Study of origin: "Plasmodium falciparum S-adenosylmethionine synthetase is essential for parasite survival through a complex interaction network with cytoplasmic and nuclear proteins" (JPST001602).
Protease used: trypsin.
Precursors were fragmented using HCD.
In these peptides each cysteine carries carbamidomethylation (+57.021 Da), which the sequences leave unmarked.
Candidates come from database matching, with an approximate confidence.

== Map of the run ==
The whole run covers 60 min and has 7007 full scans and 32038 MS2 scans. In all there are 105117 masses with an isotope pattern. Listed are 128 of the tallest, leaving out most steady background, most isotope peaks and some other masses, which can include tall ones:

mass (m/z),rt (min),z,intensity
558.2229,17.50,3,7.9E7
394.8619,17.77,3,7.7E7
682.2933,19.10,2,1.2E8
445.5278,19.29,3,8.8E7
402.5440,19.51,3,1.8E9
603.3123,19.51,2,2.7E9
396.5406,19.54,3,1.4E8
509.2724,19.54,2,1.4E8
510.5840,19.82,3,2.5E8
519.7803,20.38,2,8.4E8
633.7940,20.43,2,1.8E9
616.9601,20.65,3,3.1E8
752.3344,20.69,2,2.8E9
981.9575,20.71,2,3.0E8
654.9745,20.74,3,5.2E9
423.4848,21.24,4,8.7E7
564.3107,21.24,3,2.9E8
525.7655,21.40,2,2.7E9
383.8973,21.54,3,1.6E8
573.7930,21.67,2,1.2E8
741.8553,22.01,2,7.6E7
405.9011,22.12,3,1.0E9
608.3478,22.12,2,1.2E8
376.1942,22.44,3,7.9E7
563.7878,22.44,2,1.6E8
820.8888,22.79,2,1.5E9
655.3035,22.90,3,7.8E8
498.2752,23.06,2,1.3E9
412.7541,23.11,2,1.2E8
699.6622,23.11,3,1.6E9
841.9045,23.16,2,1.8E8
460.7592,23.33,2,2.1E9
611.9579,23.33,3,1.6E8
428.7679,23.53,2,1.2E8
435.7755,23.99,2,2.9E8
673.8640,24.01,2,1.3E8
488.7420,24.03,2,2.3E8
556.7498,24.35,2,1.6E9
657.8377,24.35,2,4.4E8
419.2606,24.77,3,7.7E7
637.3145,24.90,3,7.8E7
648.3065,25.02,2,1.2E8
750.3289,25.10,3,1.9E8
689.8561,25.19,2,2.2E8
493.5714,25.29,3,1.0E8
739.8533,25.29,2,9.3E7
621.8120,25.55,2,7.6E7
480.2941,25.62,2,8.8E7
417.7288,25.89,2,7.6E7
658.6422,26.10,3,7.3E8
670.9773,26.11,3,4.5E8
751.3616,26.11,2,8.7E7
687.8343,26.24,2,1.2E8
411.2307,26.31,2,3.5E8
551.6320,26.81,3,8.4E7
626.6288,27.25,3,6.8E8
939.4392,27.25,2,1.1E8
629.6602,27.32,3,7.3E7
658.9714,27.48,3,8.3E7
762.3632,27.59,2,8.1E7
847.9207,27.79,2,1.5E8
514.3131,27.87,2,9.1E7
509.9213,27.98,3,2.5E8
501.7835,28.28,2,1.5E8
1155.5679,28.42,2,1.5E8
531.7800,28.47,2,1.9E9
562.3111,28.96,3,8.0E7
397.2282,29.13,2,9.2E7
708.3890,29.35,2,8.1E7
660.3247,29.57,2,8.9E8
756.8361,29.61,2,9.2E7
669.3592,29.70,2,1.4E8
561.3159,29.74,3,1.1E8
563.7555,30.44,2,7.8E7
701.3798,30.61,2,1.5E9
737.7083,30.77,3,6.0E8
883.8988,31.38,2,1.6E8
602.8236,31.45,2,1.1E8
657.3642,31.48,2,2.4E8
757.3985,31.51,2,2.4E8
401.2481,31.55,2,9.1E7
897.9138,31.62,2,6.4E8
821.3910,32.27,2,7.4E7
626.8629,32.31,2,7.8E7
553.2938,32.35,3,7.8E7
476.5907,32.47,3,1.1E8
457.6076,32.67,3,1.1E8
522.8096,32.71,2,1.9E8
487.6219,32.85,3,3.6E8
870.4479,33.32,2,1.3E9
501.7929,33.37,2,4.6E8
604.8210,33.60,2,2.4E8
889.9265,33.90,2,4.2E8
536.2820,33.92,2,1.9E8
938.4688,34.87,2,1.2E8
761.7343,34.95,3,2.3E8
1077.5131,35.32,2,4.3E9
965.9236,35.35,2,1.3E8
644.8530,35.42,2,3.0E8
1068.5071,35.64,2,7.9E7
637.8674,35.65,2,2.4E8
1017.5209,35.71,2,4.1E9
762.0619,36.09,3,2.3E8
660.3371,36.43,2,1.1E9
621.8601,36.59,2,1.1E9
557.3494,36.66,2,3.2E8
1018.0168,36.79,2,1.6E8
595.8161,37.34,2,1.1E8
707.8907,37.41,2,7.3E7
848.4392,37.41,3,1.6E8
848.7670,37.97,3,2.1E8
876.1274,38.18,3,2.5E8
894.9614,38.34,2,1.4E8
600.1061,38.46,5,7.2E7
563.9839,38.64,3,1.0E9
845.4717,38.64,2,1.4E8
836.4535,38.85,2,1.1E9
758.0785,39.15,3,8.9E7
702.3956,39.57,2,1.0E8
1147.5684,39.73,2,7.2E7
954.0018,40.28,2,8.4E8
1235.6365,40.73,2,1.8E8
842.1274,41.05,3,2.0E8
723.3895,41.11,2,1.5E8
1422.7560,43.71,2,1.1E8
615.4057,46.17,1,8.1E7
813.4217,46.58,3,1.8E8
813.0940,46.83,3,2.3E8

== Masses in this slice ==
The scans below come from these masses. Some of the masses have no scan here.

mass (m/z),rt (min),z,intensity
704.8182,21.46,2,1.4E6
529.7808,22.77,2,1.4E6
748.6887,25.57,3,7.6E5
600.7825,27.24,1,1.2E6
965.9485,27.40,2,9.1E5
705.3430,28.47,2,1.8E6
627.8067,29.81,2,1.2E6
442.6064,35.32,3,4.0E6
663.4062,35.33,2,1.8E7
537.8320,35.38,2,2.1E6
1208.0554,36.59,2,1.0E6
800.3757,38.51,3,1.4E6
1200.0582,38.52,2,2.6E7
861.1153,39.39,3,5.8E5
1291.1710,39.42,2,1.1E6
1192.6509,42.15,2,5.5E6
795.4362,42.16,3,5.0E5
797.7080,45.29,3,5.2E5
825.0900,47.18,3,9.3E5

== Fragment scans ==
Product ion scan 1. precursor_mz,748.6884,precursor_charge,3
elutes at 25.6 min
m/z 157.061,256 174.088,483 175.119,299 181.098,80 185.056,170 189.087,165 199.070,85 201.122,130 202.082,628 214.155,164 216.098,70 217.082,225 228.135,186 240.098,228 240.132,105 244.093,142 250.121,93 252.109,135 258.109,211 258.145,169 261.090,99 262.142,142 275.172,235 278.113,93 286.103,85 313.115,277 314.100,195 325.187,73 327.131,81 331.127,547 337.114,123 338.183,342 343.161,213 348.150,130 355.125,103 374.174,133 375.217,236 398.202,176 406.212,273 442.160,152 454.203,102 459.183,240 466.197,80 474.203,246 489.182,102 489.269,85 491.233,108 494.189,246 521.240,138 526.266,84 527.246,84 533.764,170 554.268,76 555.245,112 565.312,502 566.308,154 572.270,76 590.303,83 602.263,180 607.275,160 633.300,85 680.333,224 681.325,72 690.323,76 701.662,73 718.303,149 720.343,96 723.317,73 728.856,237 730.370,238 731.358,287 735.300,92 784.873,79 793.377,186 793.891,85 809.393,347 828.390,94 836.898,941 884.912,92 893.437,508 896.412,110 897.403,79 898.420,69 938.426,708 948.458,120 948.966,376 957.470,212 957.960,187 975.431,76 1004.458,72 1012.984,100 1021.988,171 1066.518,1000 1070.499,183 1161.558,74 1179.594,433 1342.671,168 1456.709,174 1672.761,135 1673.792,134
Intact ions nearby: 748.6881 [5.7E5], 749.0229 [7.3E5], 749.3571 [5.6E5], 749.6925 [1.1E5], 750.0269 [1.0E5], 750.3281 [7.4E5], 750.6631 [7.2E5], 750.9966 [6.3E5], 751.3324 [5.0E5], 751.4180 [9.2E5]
Proposed sequence: NSEQISENYIKEEDNLYR
Certainty: 99%
Runners-up: nothing close
Ions assigned: a2 at 174.09, y1 at 175.12, b2-NH3 at 185.06, internal SE-CO at 189.09, internal SE-H2O at 199.07, internal IS at 201.12, b2 at 202.08, internal EN-CO at 216.10, internal SE at 217.08, internal NL at 228.14, internal EQ-H2O at 240.10, internal EN at 244.09, internal NY-CO at 250.12, internal EQ at 258.11, internal KE at 258.15, internal NY at 278.11, b3-H2O at 313.12, b3-NH3 at 314.10, b3 at 331.13, y2 at 338.18, internal DNL at 343.16, b4-NH3 at 442.16, b4 at 459.18, internal SENY at 494.19, y8^2 at 533.76, b5-NH3 at 555.25, y4 at 565.31, b5 at 572.27, y9^2 at 590.30, y5 at 680.33, y11-NH3^2 at 720.34, y11^2 at 728.86, y12-NH3^2 at 784.87, y12^2 at 793.38, y6 at 809.39, y13-NH3^2 at 828.39, y13^2 at 836.90, y14-NH3^2 at 884.91, y14^2 at 893.44, b15^2 at 897.40, y7 at 938.43, y15-H2O^2 at 948.46, y15-NH3^2 at 948.97, y15^2 at 957.47, y16-H2O^2 at 1012.98, y16^2 at 1021.99, y8 at 1066.52, y9 at 1179.59, y10 at 1342.67, y11 at 1456.71, y13 at 1672.76

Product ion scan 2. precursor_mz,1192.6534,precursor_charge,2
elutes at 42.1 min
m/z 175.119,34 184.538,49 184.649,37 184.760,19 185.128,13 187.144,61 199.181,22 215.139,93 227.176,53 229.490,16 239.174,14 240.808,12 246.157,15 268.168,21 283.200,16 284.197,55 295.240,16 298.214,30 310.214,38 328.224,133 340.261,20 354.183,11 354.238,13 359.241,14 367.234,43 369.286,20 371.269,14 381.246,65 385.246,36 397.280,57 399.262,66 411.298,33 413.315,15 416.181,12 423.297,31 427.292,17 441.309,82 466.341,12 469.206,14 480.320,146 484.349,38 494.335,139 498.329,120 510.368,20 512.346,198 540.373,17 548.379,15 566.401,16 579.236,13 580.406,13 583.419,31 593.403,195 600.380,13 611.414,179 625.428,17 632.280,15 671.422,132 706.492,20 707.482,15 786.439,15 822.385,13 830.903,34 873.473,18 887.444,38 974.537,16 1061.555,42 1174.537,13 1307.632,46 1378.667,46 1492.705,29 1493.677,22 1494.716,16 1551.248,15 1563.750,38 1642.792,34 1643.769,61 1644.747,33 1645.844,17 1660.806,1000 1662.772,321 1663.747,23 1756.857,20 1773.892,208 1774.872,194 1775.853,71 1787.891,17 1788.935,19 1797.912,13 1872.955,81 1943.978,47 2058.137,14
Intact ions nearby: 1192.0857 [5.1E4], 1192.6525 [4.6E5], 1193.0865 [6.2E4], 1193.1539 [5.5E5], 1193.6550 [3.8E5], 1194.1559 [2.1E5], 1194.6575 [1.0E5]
Proposed sequence: TIILAVLPANADMSTSDALQIAR
Certainty: 99%
Runners-up: nothing close
Ions assigned: y1 at 175.12, internal LA at 185.13, a2 at 187.14, internal II-CO at 199.18, b2 at 215.14, internal II at 227.18, y2 at 246.16, internal LAV at 284.20, internal ILA at 298.21, b3-H2O at 310.21, b3 at 328.22, internal IIL at 340.26, y3 at 359.24, internal ILAV at 397.28, internal IILA at 411.30, a4 at 413.32, b4-H2O at 423.30, b4 at 441.31, internal PANAD at 469.21, a5 at 484.35, b5-H2O at 494.34, b5 at 512.35, a6 at 583.42, b6-H2O at 593.40, y5 at 600.38, b6 at 611.41, y6 at 671.42, b7-H2O at 706.49, y16-NH3^2 at 822.39, y16^2 at 830.90, y8 at 873.47, y17^2 at 887.44, y9 at 974.54, y10 at 1061.56, y12 at 1307.63, y13 at 1378.67, y14 at 1492.71, y15 at 1563.75, y16-H2O at 1642.79, y16-NH3 at 1643.77, y16 at 1660.81, y17-NH3 at 1756.86, y17 at 1773.89, y18 at 1872.96, y19 at 1943.98

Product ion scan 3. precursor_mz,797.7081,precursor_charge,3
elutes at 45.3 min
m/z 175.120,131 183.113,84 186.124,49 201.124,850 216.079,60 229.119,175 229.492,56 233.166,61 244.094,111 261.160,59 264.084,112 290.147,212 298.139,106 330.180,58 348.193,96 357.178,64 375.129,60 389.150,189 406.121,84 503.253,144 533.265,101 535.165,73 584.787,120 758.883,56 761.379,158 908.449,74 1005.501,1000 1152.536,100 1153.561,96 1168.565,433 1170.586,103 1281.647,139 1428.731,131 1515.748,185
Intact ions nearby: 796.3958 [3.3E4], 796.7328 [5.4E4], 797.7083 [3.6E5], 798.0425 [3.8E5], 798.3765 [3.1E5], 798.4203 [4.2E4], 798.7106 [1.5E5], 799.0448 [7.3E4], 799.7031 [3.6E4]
Proposed sequence: DICMNELSFLYPFLDKDDR
Certainty: 99%
Runners-up: nothing close
Ions assigned: y1 at 175.12, a2 at 201.12, b2 at 229.12, internal FL-CO at 233.17, internal NE at 244.09, internal FL at 261.16, y2 at 290.15, internal LSF-H2O at 330.18, internal LSF at 348.19, internal NEL at 357.18, b3 at 389.15, internal CMN at 406.12, y8^2 at 503.25, y4 at 533.27, internal CMNE at 535.17, y9^2 at 584.79, y6 at 761.38, y7 at 908.45, y8 at 1005.50, y9 at 1168.57, y10 at 1281.65, y11 at 1428.73, y12 at 1515.75

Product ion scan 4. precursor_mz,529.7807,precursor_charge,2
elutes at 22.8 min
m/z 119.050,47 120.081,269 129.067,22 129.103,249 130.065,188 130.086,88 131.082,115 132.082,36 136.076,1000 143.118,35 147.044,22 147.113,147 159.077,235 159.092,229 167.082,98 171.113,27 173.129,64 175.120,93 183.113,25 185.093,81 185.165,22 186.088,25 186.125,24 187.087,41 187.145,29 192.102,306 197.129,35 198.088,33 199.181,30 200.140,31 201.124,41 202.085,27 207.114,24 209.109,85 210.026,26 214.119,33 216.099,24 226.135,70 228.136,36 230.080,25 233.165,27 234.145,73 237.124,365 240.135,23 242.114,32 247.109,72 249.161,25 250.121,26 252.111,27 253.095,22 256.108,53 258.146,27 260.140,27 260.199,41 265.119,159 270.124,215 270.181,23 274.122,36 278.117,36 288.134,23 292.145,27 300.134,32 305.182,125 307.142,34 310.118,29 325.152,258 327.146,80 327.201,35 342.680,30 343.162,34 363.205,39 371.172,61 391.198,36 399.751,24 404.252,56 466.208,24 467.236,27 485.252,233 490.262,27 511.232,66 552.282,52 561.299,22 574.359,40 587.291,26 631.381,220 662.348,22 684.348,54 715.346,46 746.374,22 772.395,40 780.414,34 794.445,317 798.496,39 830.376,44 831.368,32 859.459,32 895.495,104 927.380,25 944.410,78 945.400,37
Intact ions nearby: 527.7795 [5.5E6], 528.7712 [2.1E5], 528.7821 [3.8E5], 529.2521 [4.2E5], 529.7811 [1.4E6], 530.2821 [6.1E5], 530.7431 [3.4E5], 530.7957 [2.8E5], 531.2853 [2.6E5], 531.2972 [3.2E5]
Proposed sequence: YTYGGLVASK
Certainty: 99%
Runners-up: nothing close
Ions assigned: y1-H2O at 129.10, y1-NH3 at 130.09, imm(Y) at 136.08, y1 at 147.11, internal GGL at 228.14, y2 at 234.15, a2 at 237.12, internal VAS-H2O at 240.14, b2-H2O at 247.11, internal VAS at 258.15, b2 at 265.12, internal GLV at 270.18, internal YGG at 278.12, y3 at 305.18, internal GGLV at 327.20, internal YGGL at 391.20, y4 at 404.25, y6 at 574.36, y7 at 631.38, y8 at 794.45, y9 at 895.50

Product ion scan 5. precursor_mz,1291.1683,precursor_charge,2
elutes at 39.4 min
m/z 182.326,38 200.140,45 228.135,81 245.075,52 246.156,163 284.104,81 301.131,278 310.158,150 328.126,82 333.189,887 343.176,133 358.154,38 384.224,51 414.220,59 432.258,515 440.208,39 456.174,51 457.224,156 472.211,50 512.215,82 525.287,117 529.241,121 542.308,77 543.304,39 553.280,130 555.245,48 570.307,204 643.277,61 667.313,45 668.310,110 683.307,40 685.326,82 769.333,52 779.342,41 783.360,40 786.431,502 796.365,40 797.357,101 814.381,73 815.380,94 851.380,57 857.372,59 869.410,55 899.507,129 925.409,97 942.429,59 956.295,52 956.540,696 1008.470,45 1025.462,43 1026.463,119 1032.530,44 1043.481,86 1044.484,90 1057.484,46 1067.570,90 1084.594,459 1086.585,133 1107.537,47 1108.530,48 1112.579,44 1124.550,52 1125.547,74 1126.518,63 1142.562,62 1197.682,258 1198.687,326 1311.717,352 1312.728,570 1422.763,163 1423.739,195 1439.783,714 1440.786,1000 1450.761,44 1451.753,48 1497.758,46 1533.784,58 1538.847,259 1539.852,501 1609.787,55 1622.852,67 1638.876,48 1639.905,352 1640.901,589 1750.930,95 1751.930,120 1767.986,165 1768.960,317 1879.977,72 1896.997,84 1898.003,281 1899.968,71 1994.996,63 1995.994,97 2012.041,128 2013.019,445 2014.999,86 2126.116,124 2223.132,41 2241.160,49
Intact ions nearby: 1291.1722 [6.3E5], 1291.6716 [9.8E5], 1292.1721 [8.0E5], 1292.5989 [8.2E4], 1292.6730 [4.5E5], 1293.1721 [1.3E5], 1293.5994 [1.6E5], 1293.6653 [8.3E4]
Proposed sequence: GVWNLDEQTVQNLQGLK[+226.0776]VSAR
Certainty: 90%
Runners-up: nothing close
Ions assigned: internal NL-CO at 200.14, internal NL at 228.14, y2 at 246.16, internal WN at 301.13, y3 at 333.19, b3 at 343.18, y4 at 432.26, b4 at 457.22, internal GLK[+226.0776] at 525.29, internal WNLD at 529.24, a5 at 542.31, b5-NH3 at 553.28, b5 at 570.31, b6-H2O at 667.31, b6-NH3 at 668.31, b6 at 685.33, y5 at 786.43, b7-H2O at 796.37, b7-NH3 at 797.36, b7 at 814.38, y6 at 899.51, b8-NH3 at 925.41, b8 at 942.43, y7 at 956.54, b9-H2O at 1025.46, b9-NH3 at 1026.46, b9 at 1043.48, b9 isotope at 1044.48, y8-NH3 at 1067.57, y8 at 1084.59, b10-H2O at 1124.55, b10 at 1142.56, y9 at 1197.68, y9 isotope at 1198.69, y10 at 1311.72, y11-NH3 at 1422.76, y11 at 1439.78, y11 isotope at 1440.79, b13 at 1497.76, y12 at 1538.85, y13-NH3 at 1622.85, y13 at 1639.91, y13 isotope at 1640.90, y14-NH3 at 1750.93, y14-NH3 isotope at 1751.93, y14 at 1767.99, y15-NH3 at 1879.98, y15 at 1897.00, y16-NH3 at 1995.00, y16-NH3 isotope at 1995.99, y16 at 2012.04

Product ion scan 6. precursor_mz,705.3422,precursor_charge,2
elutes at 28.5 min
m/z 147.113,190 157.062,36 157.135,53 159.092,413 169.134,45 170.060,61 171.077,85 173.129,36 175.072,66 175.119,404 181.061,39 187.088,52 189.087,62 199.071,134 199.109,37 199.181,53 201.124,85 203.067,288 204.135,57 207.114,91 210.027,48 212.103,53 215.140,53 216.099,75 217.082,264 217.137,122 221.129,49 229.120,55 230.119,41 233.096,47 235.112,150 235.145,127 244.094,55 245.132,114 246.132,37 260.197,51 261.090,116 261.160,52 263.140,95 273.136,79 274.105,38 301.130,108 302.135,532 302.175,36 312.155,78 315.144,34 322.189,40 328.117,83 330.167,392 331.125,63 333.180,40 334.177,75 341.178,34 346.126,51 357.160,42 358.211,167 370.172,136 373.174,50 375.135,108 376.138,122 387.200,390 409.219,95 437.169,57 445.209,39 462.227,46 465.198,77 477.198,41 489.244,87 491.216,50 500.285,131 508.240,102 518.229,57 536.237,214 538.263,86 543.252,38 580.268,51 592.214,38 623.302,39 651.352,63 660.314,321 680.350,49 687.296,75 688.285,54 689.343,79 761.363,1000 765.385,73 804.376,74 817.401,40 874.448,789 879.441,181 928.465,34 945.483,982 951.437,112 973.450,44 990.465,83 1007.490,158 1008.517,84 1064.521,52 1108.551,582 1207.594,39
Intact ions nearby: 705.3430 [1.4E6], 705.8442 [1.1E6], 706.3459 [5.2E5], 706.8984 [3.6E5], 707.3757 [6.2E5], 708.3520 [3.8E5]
Proposed sequence: SDVYAITCIPDR
Certainty: 99%
Runners-up: nothing close
Ions assigned: a2 at 175.07, y1 at 175.12, b2 at 203.07, internal IT at 215.14, internal VY-CO at 235.15, internal VY at 263.14, b3 at 302.14, internal VYA at 334.18, y3-NH3 at 370.17, y3 at 387.20, b4 at 465.20, y4 at 500.29, a5 at 508.24, b5-H2O at 518.23, b5 at 536.24, y5 at 660.31, y6 at 761.36, y7 at 874.45, y8-NH3 at 928.47, y8 at 945.48, y9 at 1108.55

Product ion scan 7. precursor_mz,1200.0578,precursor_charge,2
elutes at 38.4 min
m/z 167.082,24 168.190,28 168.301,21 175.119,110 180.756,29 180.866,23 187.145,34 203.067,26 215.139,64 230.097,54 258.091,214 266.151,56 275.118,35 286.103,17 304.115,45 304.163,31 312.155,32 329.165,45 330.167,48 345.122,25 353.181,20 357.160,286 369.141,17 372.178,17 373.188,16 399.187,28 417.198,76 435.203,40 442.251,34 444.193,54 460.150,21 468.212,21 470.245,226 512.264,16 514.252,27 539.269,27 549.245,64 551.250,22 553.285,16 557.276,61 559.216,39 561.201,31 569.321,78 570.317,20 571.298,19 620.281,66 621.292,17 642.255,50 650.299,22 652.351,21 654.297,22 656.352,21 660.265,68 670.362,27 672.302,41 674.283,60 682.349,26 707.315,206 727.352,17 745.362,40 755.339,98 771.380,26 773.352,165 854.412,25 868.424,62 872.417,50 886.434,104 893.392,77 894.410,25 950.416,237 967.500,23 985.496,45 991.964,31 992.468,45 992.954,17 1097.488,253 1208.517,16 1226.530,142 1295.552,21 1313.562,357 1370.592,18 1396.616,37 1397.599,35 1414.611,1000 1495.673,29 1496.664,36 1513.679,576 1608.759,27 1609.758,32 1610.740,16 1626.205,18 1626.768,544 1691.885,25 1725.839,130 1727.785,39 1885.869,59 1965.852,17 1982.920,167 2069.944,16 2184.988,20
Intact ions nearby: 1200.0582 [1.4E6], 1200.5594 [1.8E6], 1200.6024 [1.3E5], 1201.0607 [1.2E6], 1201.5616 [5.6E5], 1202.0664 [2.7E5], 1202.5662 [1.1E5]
Proposed sequence: ITDSPCVLVTSEFGWSANMER
Certainty: 99%
Runners-up: nothing close
Ions assigned: y1 at 175.12, a2 at 187.15, internal DS at 203.07, b2 at 215.14, internal PC-CO at 230.10, internal PC at 258.09, internal TDS-H2O at 286.10, internal TDS at 304.12, y2 at 304.16, b3-H2O at 312.16, b3 at 330.17, internal SPC at 345.12, internal PCV at 357.16, b4-H2O at 399.19, b4 at 417.20, y3 at 435.20, internal SPCV at 444.19, internal DSPC at 460.15, internal PCVL at 470.25, b5 at 514.25, y4 at 549.25, y5 at 620.28, internal PCVLVT at 670.36, b6 at 674.28, y6 at 707.32, a7 at 745.36, b7-H2O at 755.34, b7 at 773.35, y15-H2O^2 at 854.41, b8-H2O at 868.42, b8 at 886.43, y7 at 893.39, y8 at 950.42, b9-H2O at 967.50, b9 at 985.50, y17^2 at 991.96, y17^2 isotope at 992.47, y9 at 1097.49, y10-H2O at 1208.52, y10 at 1226.53, y11-H2O at 1295.55, y11 at 1313.56, y12-NH3 at 1397.60, y12 at 1414.61, y13-H2O at 1495.67, y13-NH3 at 1496.66, y13 at 1513.68, y14-H2O at 1608.76, y14-H2O isotope at 1609.76, y14 at 1626.77, y15 at 1725.84, y16 at 1885.87, y17 at 1982.92, y18 at 2069.94, y19 at 2184.99

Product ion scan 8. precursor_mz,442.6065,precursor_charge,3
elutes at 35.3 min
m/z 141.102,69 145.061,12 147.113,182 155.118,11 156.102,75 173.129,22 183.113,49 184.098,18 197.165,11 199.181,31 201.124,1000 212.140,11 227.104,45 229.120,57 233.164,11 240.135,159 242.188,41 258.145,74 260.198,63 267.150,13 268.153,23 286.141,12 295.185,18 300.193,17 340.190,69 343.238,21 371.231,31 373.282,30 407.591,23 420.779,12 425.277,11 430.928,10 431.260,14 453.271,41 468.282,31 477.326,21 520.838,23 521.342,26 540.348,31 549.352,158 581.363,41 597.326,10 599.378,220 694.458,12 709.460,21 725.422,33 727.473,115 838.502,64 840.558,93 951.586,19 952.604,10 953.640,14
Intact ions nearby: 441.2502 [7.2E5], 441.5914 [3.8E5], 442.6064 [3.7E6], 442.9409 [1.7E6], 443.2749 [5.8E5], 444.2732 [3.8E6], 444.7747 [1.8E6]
Proposed sequence: DIGSLLKPEILK
Certainty: 99%
Runners-up: nothing close
Ions assigned: internal GS at 145.06, y1 at 147.11, a2 at 201.12, internal PE at 227.10, b2 at 229.12, y2-H2O at 242.19, a3 at 258.15, y2 at 260.20, b3 at 286.14, y5^2 at 300.19, internal PEI at 340.19, internal IGSL at 371.23, y3 at 373.28, y7^2 at 420.78, internal PEIL at 453.27, internal LKPE at 468.28, y8^2 at 477.33, y9^2 at 520.84, y9^2 isotope at 521.34, y10-H2O^2 at 540.35, y10^2 at 549.35, y5-H2O at 581.36, y5 at 599.38, y6-H2O at 709.46, y6 at 727.47, y7 at 840.56, y8 at 953.64

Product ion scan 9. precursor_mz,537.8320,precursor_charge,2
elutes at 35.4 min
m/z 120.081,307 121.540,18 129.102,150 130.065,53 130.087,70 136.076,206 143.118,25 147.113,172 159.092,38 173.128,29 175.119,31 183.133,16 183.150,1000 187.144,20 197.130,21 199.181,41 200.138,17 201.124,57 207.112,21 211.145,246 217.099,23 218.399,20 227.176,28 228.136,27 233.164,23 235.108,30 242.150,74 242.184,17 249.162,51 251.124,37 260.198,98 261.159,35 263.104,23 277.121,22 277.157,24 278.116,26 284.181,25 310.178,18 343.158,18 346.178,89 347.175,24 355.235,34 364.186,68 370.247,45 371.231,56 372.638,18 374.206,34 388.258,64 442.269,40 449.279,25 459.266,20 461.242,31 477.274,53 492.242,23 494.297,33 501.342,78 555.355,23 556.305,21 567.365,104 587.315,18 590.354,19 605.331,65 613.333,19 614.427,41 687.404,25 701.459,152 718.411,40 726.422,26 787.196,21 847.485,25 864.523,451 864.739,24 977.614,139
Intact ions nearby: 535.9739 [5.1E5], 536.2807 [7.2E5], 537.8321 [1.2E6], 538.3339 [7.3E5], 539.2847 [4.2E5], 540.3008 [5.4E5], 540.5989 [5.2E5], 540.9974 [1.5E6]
Proposed sequence: PIYSLLQIK
Certainty: 99%
Runners-up: nothing close
Ions assigned: y1-H2O at 129.10, y1-NH3 at 130.09, imm(Y) at 136.08, y1 at 147.11, internal SL-CO at 173.13, a2 at 183.15, internal LL-CO at 199.18, internal SL at 201.12, b2 at 211.15, internal LL at 227.18, internal LQ at 242.15, internal IY-CO at 249.16, y2 at 260.20, internal IY at 277.16, internal IYS-H2O at 346.18, internal LLQ at 355.24, internal IYS at 364.19, y3-H2O at 370.25, y3-NH3 at 371.23, b3 at 374.21, y3 at 388.26, internal SLLQ at 442.27, b4 at 461.24, internal IYSL at 477.27, y4 at 501.34, y5 at 614.43, b6 at 687.40, y6 at 701.46, y7 at 864.52, y8 at 977.61

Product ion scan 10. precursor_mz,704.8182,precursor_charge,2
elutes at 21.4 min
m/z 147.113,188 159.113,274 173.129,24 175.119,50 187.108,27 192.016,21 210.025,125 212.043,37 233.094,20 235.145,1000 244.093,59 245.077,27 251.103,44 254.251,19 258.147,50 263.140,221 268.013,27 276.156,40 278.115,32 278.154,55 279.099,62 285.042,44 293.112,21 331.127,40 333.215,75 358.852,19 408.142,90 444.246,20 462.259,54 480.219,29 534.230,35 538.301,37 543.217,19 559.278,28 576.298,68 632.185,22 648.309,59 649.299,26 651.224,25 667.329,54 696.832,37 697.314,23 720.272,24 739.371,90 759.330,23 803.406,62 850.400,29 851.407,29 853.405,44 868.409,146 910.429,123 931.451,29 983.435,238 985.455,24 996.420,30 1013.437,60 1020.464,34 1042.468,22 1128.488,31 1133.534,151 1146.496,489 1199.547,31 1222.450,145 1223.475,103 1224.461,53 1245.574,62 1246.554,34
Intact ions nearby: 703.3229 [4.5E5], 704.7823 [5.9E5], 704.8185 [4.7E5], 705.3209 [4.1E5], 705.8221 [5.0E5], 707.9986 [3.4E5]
Proposed sequence: YVYDEYNESVK
Certainty: 99%
Runners-up: nothing close
Ions assigned: y1 at 147.11, internal SV-CO at 159.11, internal SV at 187.11, a2 at 235.15, internal NE at 244.09, internal DE at 245.08, internal YD-CO at 251.10, b2 at 263.14, internal YN at 278.12, internal YD at 279.10, internal EY at 293.11, internal NES at 331.13, y3 at 333.22, internal YDE at 408.14, y4-H2O at 444.25, y4 at 462.26, y5-NH3 at 559.28, y5 at 576.30, y6 at 739.37, y7-H2O at 850.40, y7-H2O isotope at 851.41, y7 at 868.41, y8 at 983.44, y9-H2O at 1128.49, y9 at 1146.50, y10 at 1245.57

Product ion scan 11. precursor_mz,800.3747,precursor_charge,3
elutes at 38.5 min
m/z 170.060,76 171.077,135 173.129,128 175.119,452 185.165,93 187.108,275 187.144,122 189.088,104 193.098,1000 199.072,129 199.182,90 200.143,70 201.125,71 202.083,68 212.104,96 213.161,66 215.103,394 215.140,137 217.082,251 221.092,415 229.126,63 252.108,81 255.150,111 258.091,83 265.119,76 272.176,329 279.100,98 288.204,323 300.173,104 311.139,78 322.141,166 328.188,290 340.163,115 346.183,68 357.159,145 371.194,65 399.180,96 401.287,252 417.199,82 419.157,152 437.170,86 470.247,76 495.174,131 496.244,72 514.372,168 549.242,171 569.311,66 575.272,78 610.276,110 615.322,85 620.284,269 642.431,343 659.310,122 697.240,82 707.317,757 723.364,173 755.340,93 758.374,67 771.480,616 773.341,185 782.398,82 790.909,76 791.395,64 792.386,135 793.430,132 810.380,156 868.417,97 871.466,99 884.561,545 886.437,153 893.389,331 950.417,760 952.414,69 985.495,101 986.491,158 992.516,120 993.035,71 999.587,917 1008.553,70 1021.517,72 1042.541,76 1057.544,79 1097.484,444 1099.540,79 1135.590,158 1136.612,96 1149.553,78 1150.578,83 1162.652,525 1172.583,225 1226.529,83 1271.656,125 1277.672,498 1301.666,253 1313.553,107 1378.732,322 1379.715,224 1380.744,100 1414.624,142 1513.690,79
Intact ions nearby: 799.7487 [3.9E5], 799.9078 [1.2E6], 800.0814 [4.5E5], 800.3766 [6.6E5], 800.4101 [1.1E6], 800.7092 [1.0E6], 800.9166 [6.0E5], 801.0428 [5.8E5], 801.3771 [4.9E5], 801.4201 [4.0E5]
Same neutral mass as scan 7, at another charge and at about the same time. Recurring here: scan 7's y6, y7, y8, y9, y10, y11, y12 and y13.
Proposed sequence: ITDSPCVLVTSEFGWSANMER
Certainty: 99%
Runners-up: nothing close
Ions assigned: y1 at 175.12, a2 at 187.14, b2 at 215.14, internal PCV at 357.16, b4 at 417.20, internal PCVL at 470.25, b5-H2O at 496.24, y4 at 549.24, internal PCVLV at 569.31, y5 at 620.28, y6 at 707.32, b7-H2O at 755.34, b7 at 773.34, b8-H2O at 868.42, b8 at 886.44, y7 at 893.39, y8 at 950.42, b9 at 985.50, y9 at 1097.48, y10 at 1226.53, y11 at 1313.55, y12 at 1414.62, y13 at 1513.69

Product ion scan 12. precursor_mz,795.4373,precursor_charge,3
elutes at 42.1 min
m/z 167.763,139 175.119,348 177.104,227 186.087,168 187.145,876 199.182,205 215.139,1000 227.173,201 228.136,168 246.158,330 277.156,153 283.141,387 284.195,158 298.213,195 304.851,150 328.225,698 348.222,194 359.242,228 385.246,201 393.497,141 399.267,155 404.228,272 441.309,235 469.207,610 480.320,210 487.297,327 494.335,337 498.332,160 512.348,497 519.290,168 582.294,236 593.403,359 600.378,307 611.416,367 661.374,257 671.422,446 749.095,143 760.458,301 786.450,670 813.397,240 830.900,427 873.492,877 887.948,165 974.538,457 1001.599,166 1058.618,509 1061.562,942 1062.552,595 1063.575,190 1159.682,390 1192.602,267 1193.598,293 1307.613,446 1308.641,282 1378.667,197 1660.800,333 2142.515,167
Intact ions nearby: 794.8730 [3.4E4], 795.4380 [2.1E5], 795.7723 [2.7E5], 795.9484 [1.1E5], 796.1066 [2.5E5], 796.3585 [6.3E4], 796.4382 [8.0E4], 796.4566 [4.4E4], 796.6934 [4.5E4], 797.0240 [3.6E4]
The same neutral mass as scan 2, at another charge and at about the same time. The peaks in common include that scan's y5, y6, y8, y9, y10, y13, y16 and y16^2.
Proposed sequence: TIILAVLPANADMSTSDALQIAR
Certainty: 99%
Runners-up: nothing close
Ions assigned: y1 at 175.12, internal AN at 186.09, a2 at 187.15, b2 at 215.14, y2 at 246.16, internal PAN at 283.14, internal LAV at 284.20, internal ILA at 298.21, b3 at 328.23, y3 at 359.24, b4 at 441.31, internal PANAD at 469.21, y4 at 487.30, b5-H2O at 494.34, b5 at 512.35, b6-H2O at 593.40, y5 at 600.38, b6 at 611.42, y6 at 671.42, y7 at 786.45, y16^2 at 830.90, y8 at 873.49, y9 at 974.54, y10 at 1061.56, y11 at 1192.60, y11 isotope at 1193.60, y13 at 1378.67, y16 at 1660.80

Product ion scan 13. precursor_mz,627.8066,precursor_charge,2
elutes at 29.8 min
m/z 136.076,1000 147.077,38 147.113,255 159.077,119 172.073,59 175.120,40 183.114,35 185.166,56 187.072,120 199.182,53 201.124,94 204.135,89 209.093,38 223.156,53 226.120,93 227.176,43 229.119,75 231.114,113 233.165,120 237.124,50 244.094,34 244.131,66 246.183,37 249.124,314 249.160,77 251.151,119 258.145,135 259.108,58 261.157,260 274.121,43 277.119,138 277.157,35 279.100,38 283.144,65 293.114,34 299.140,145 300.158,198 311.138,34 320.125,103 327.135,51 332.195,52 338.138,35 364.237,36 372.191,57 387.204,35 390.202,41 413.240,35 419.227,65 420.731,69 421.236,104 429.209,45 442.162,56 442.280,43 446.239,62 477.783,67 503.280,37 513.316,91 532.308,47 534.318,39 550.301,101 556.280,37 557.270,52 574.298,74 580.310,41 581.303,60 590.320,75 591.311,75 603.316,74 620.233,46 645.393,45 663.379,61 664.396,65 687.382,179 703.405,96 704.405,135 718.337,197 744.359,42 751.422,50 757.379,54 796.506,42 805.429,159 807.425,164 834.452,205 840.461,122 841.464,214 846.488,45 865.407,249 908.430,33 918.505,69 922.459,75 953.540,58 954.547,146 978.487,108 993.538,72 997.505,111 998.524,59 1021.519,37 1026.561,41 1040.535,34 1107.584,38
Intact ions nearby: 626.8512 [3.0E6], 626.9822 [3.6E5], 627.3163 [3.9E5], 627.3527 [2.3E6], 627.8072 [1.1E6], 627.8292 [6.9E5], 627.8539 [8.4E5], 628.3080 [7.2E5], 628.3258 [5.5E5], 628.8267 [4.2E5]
Proposed sequence: EFLFDNNEVK
Certainty: 99%
Runners-up: nothing close
Ions assigned: y1 at 147.11, y2 at 246.18, a2 at 249.12, b2-H2O at 259.11, b2 at 277.12, b3-H2O at 372.19, b3 at 390.20, y5 at 603.32, y6 at 718.34, y7 at 865.41, y8 at 978.49

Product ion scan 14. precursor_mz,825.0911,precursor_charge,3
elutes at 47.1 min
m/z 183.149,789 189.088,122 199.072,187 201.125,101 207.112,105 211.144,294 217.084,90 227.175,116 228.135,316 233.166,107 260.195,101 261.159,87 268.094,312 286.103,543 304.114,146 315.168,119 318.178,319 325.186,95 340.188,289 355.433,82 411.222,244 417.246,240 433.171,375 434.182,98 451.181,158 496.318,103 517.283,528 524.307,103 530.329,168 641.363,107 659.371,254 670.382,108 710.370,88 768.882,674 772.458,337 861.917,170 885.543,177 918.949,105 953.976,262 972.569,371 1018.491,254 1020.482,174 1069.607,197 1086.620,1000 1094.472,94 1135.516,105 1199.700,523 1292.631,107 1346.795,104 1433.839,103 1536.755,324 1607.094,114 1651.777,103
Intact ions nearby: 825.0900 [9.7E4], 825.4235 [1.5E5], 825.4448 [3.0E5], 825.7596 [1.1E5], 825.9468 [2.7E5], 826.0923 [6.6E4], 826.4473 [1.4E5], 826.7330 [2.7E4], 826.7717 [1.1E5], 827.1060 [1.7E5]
Proposed sequence: LNPIEALADPFFDELRDPCIK
Certainty: 99%
Runners-up: nothing close
Ions assigned: b2 at 228.14, y2 at 260.20, b3 at 325.19, internal PIE at 340.19, internal PIEA at 411.22, y4 at 517.28, internal PIEAL at 524.31, y12^2 at 768.88, y14^2 at 861.92, y16^2 at 953.98, y17^2 at 1018.49, y10 at 1292.63, y12 at 1536.76, y13 at 1651.78
Looks chimeric with: DTSFINSLIEIVGNK, 2+, precursor 825.45. Ions: b2 at 217.08, y2 at 261.16, b3 at 304.11, y3 at 318.18, y4 at 417.25, b4 at 451.18, y5 at 530.33, y6 at 659.37, y7 at 772.46, y8 at 885.54, y9 at 972.57, y10 at 1086.62, y11 at 1199.70

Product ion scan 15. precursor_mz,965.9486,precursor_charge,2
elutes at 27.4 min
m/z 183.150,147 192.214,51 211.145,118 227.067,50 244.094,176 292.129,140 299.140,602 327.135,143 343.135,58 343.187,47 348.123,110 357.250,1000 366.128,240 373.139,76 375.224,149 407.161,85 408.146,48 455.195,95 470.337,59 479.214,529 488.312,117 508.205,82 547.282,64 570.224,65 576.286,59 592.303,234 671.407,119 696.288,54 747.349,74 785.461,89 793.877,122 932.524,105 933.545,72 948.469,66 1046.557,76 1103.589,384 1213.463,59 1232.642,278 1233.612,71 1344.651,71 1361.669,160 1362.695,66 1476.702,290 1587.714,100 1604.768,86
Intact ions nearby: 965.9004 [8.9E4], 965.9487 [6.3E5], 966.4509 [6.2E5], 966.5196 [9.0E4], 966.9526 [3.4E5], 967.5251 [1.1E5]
Proposed sequence: YYQDEEGNFNSNIPIK
Certainty: 99%
Runners-up: nothing close
Ions assigned: internal IP-CO at 183.15, internal IP at 211.15, internal QD at 244.09, internal YQ at 292.13, a2 at 299.14, b2 at 327.14, y3 at 357.25, internal QDE at 373.14, internal YQD at 407.16, b3 at 455.20, y4 at 470.34, b4 at 570.22, y6 at 671.41, y7 at 785.46, y14-H2O^2 at 793.88, y8 at 932.52, y9 at 1046.56, y10 at 1103.59, y11 at 1232.64, y12-NH3 at 1344.65, y12 at 1361.67, y13 at 1476.70, y14-NH3 at 1587.71, y14 at 1604.77

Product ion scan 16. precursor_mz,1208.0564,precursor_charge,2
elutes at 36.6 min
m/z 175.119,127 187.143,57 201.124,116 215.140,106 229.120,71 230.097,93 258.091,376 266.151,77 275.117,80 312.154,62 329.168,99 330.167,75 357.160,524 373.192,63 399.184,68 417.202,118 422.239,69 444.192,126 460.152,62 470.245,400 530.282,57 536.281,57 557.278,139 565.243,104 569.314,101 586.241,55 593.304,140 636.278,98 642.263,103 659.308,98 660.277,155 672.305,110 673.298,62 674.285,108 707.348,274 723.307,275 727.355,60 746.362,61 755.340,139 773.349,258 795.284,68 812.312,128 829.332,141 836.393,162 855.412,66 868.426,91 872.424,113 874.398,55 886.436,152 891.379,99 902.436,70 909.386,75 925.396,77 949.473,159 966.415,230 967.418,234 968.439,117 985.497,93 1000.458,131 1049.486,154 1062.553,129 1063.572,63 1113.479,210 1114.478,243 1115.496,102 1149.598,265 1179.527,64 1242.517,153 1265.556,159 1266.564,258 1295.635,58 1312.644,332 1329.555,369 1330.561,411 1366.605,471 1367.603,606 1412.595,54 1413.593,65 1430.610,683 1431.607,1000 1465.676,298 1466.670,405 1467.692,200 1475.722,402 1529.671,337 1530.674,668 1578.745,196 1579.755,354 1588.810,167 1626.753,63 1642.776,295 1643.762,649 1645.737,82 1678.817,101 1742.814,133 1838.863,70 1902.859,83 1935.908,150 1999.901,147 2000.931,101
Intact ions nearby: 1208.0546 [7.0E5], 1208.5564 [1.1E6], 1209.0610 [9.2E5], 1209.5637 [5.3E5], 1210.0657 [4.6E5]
Against scan 11, the neutral mass is about 16.00 Da heavier. Shared peaks include scan 11's b2, b4, b7, b8, b9 and y1. Moved by the same mass: scan 11's y4 to 565.24, y5 to 636.28, y6 to 723.31, y7 to 909.39, y8 to 966.42.
Proposed sequence: ITDSPCVLVTSEFGWSANM[+15.9949]ER
Certainty: 99%
Runners-up: nothing close
Ions assigned: y1 at 175.12, a2 at 187.14, b2 at 215.14, b3-H2O at 312.15, b3 at 330.17, internal PCV at 357.16, internal CVL at 373.19, b4-H2O at 399.18, b4 at 417.20, internal SPCV at 444.19, internal DSPC at 460.15, internal PCVL at 470.25, y4 at 565.24, internal PCVLV at 569.31, y5 at 636.28, y6-CH4SO at 659.31, b6 at 674.29, y6 at 723.31, b7-H2O at 755.34, b7 at 773.35, b8-H2O at 868.43, b8 at 886.44, y7-H2O at 891.38, y7 at 909.39, y8 at 966.42, y8 isotope at 967.42, b9 at 985.50, y9-CH4SO at 1049.49, y9 at 1113.48, y9 isotope at 1114.48, y10 at 1242.52, y11-CH4SO at 1265.56, y11 at 1329.56, y11 isotope at 1330.56, y12-CH4SO at 1366.61, y12-CH4SO isotope at 1367.60, y12-H2O at 1412.60, y12-NH3 at 1413.59, y12 at 1430.61, y12 isotope at 1431.61, y13-CH4SO at 1465.68, y13-CH4SO isotope at 1466.67, y13 at 1529.67, y14 at 1642.78

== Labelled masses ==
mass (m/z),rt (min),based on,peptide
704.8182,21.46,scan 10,YVYDEYNESVK
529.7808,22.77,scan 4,YTYGGLVASK
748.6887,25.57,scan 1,NSEQISENYIKEEDNLYR
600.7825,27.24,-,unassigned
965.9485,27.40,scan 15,YYQDEEGNFNSNIPIK
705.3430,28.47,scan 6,SDVYAITCIPDR
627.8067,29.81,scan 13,EFLFDNNEVK
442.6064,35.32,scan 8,DIGSLLKPEILK
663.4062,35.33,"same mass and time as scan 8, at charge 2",DIGSLLKPEILK
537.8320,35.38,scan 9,PIYSLLQIK
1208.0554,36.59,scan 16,ITDSPCVLVTSEFGWSANM[+15.9949]ER
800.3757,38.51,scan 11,ITDSPCVLVTSEFGWSANMER
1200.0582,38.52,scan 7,ITDSPCVLVTSEFGWSANMER
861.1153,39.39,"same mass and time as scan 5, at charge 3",GVWNLDEQTVQNLQGLK[+226.0776]VSAR
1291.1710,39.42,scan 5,GVWNLDEQTVQNLQGLK[+226.0776]VSAR
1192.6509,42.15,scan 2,TIILAVLPANADMSTSDALQIAR
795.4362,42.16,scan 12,TIILAVLPANADMSTSDALQIAR
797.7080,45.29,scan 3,DICMNELSFLYPFLDKDDR
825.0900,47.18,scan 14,LNPIEALADPFFDELRDPCIK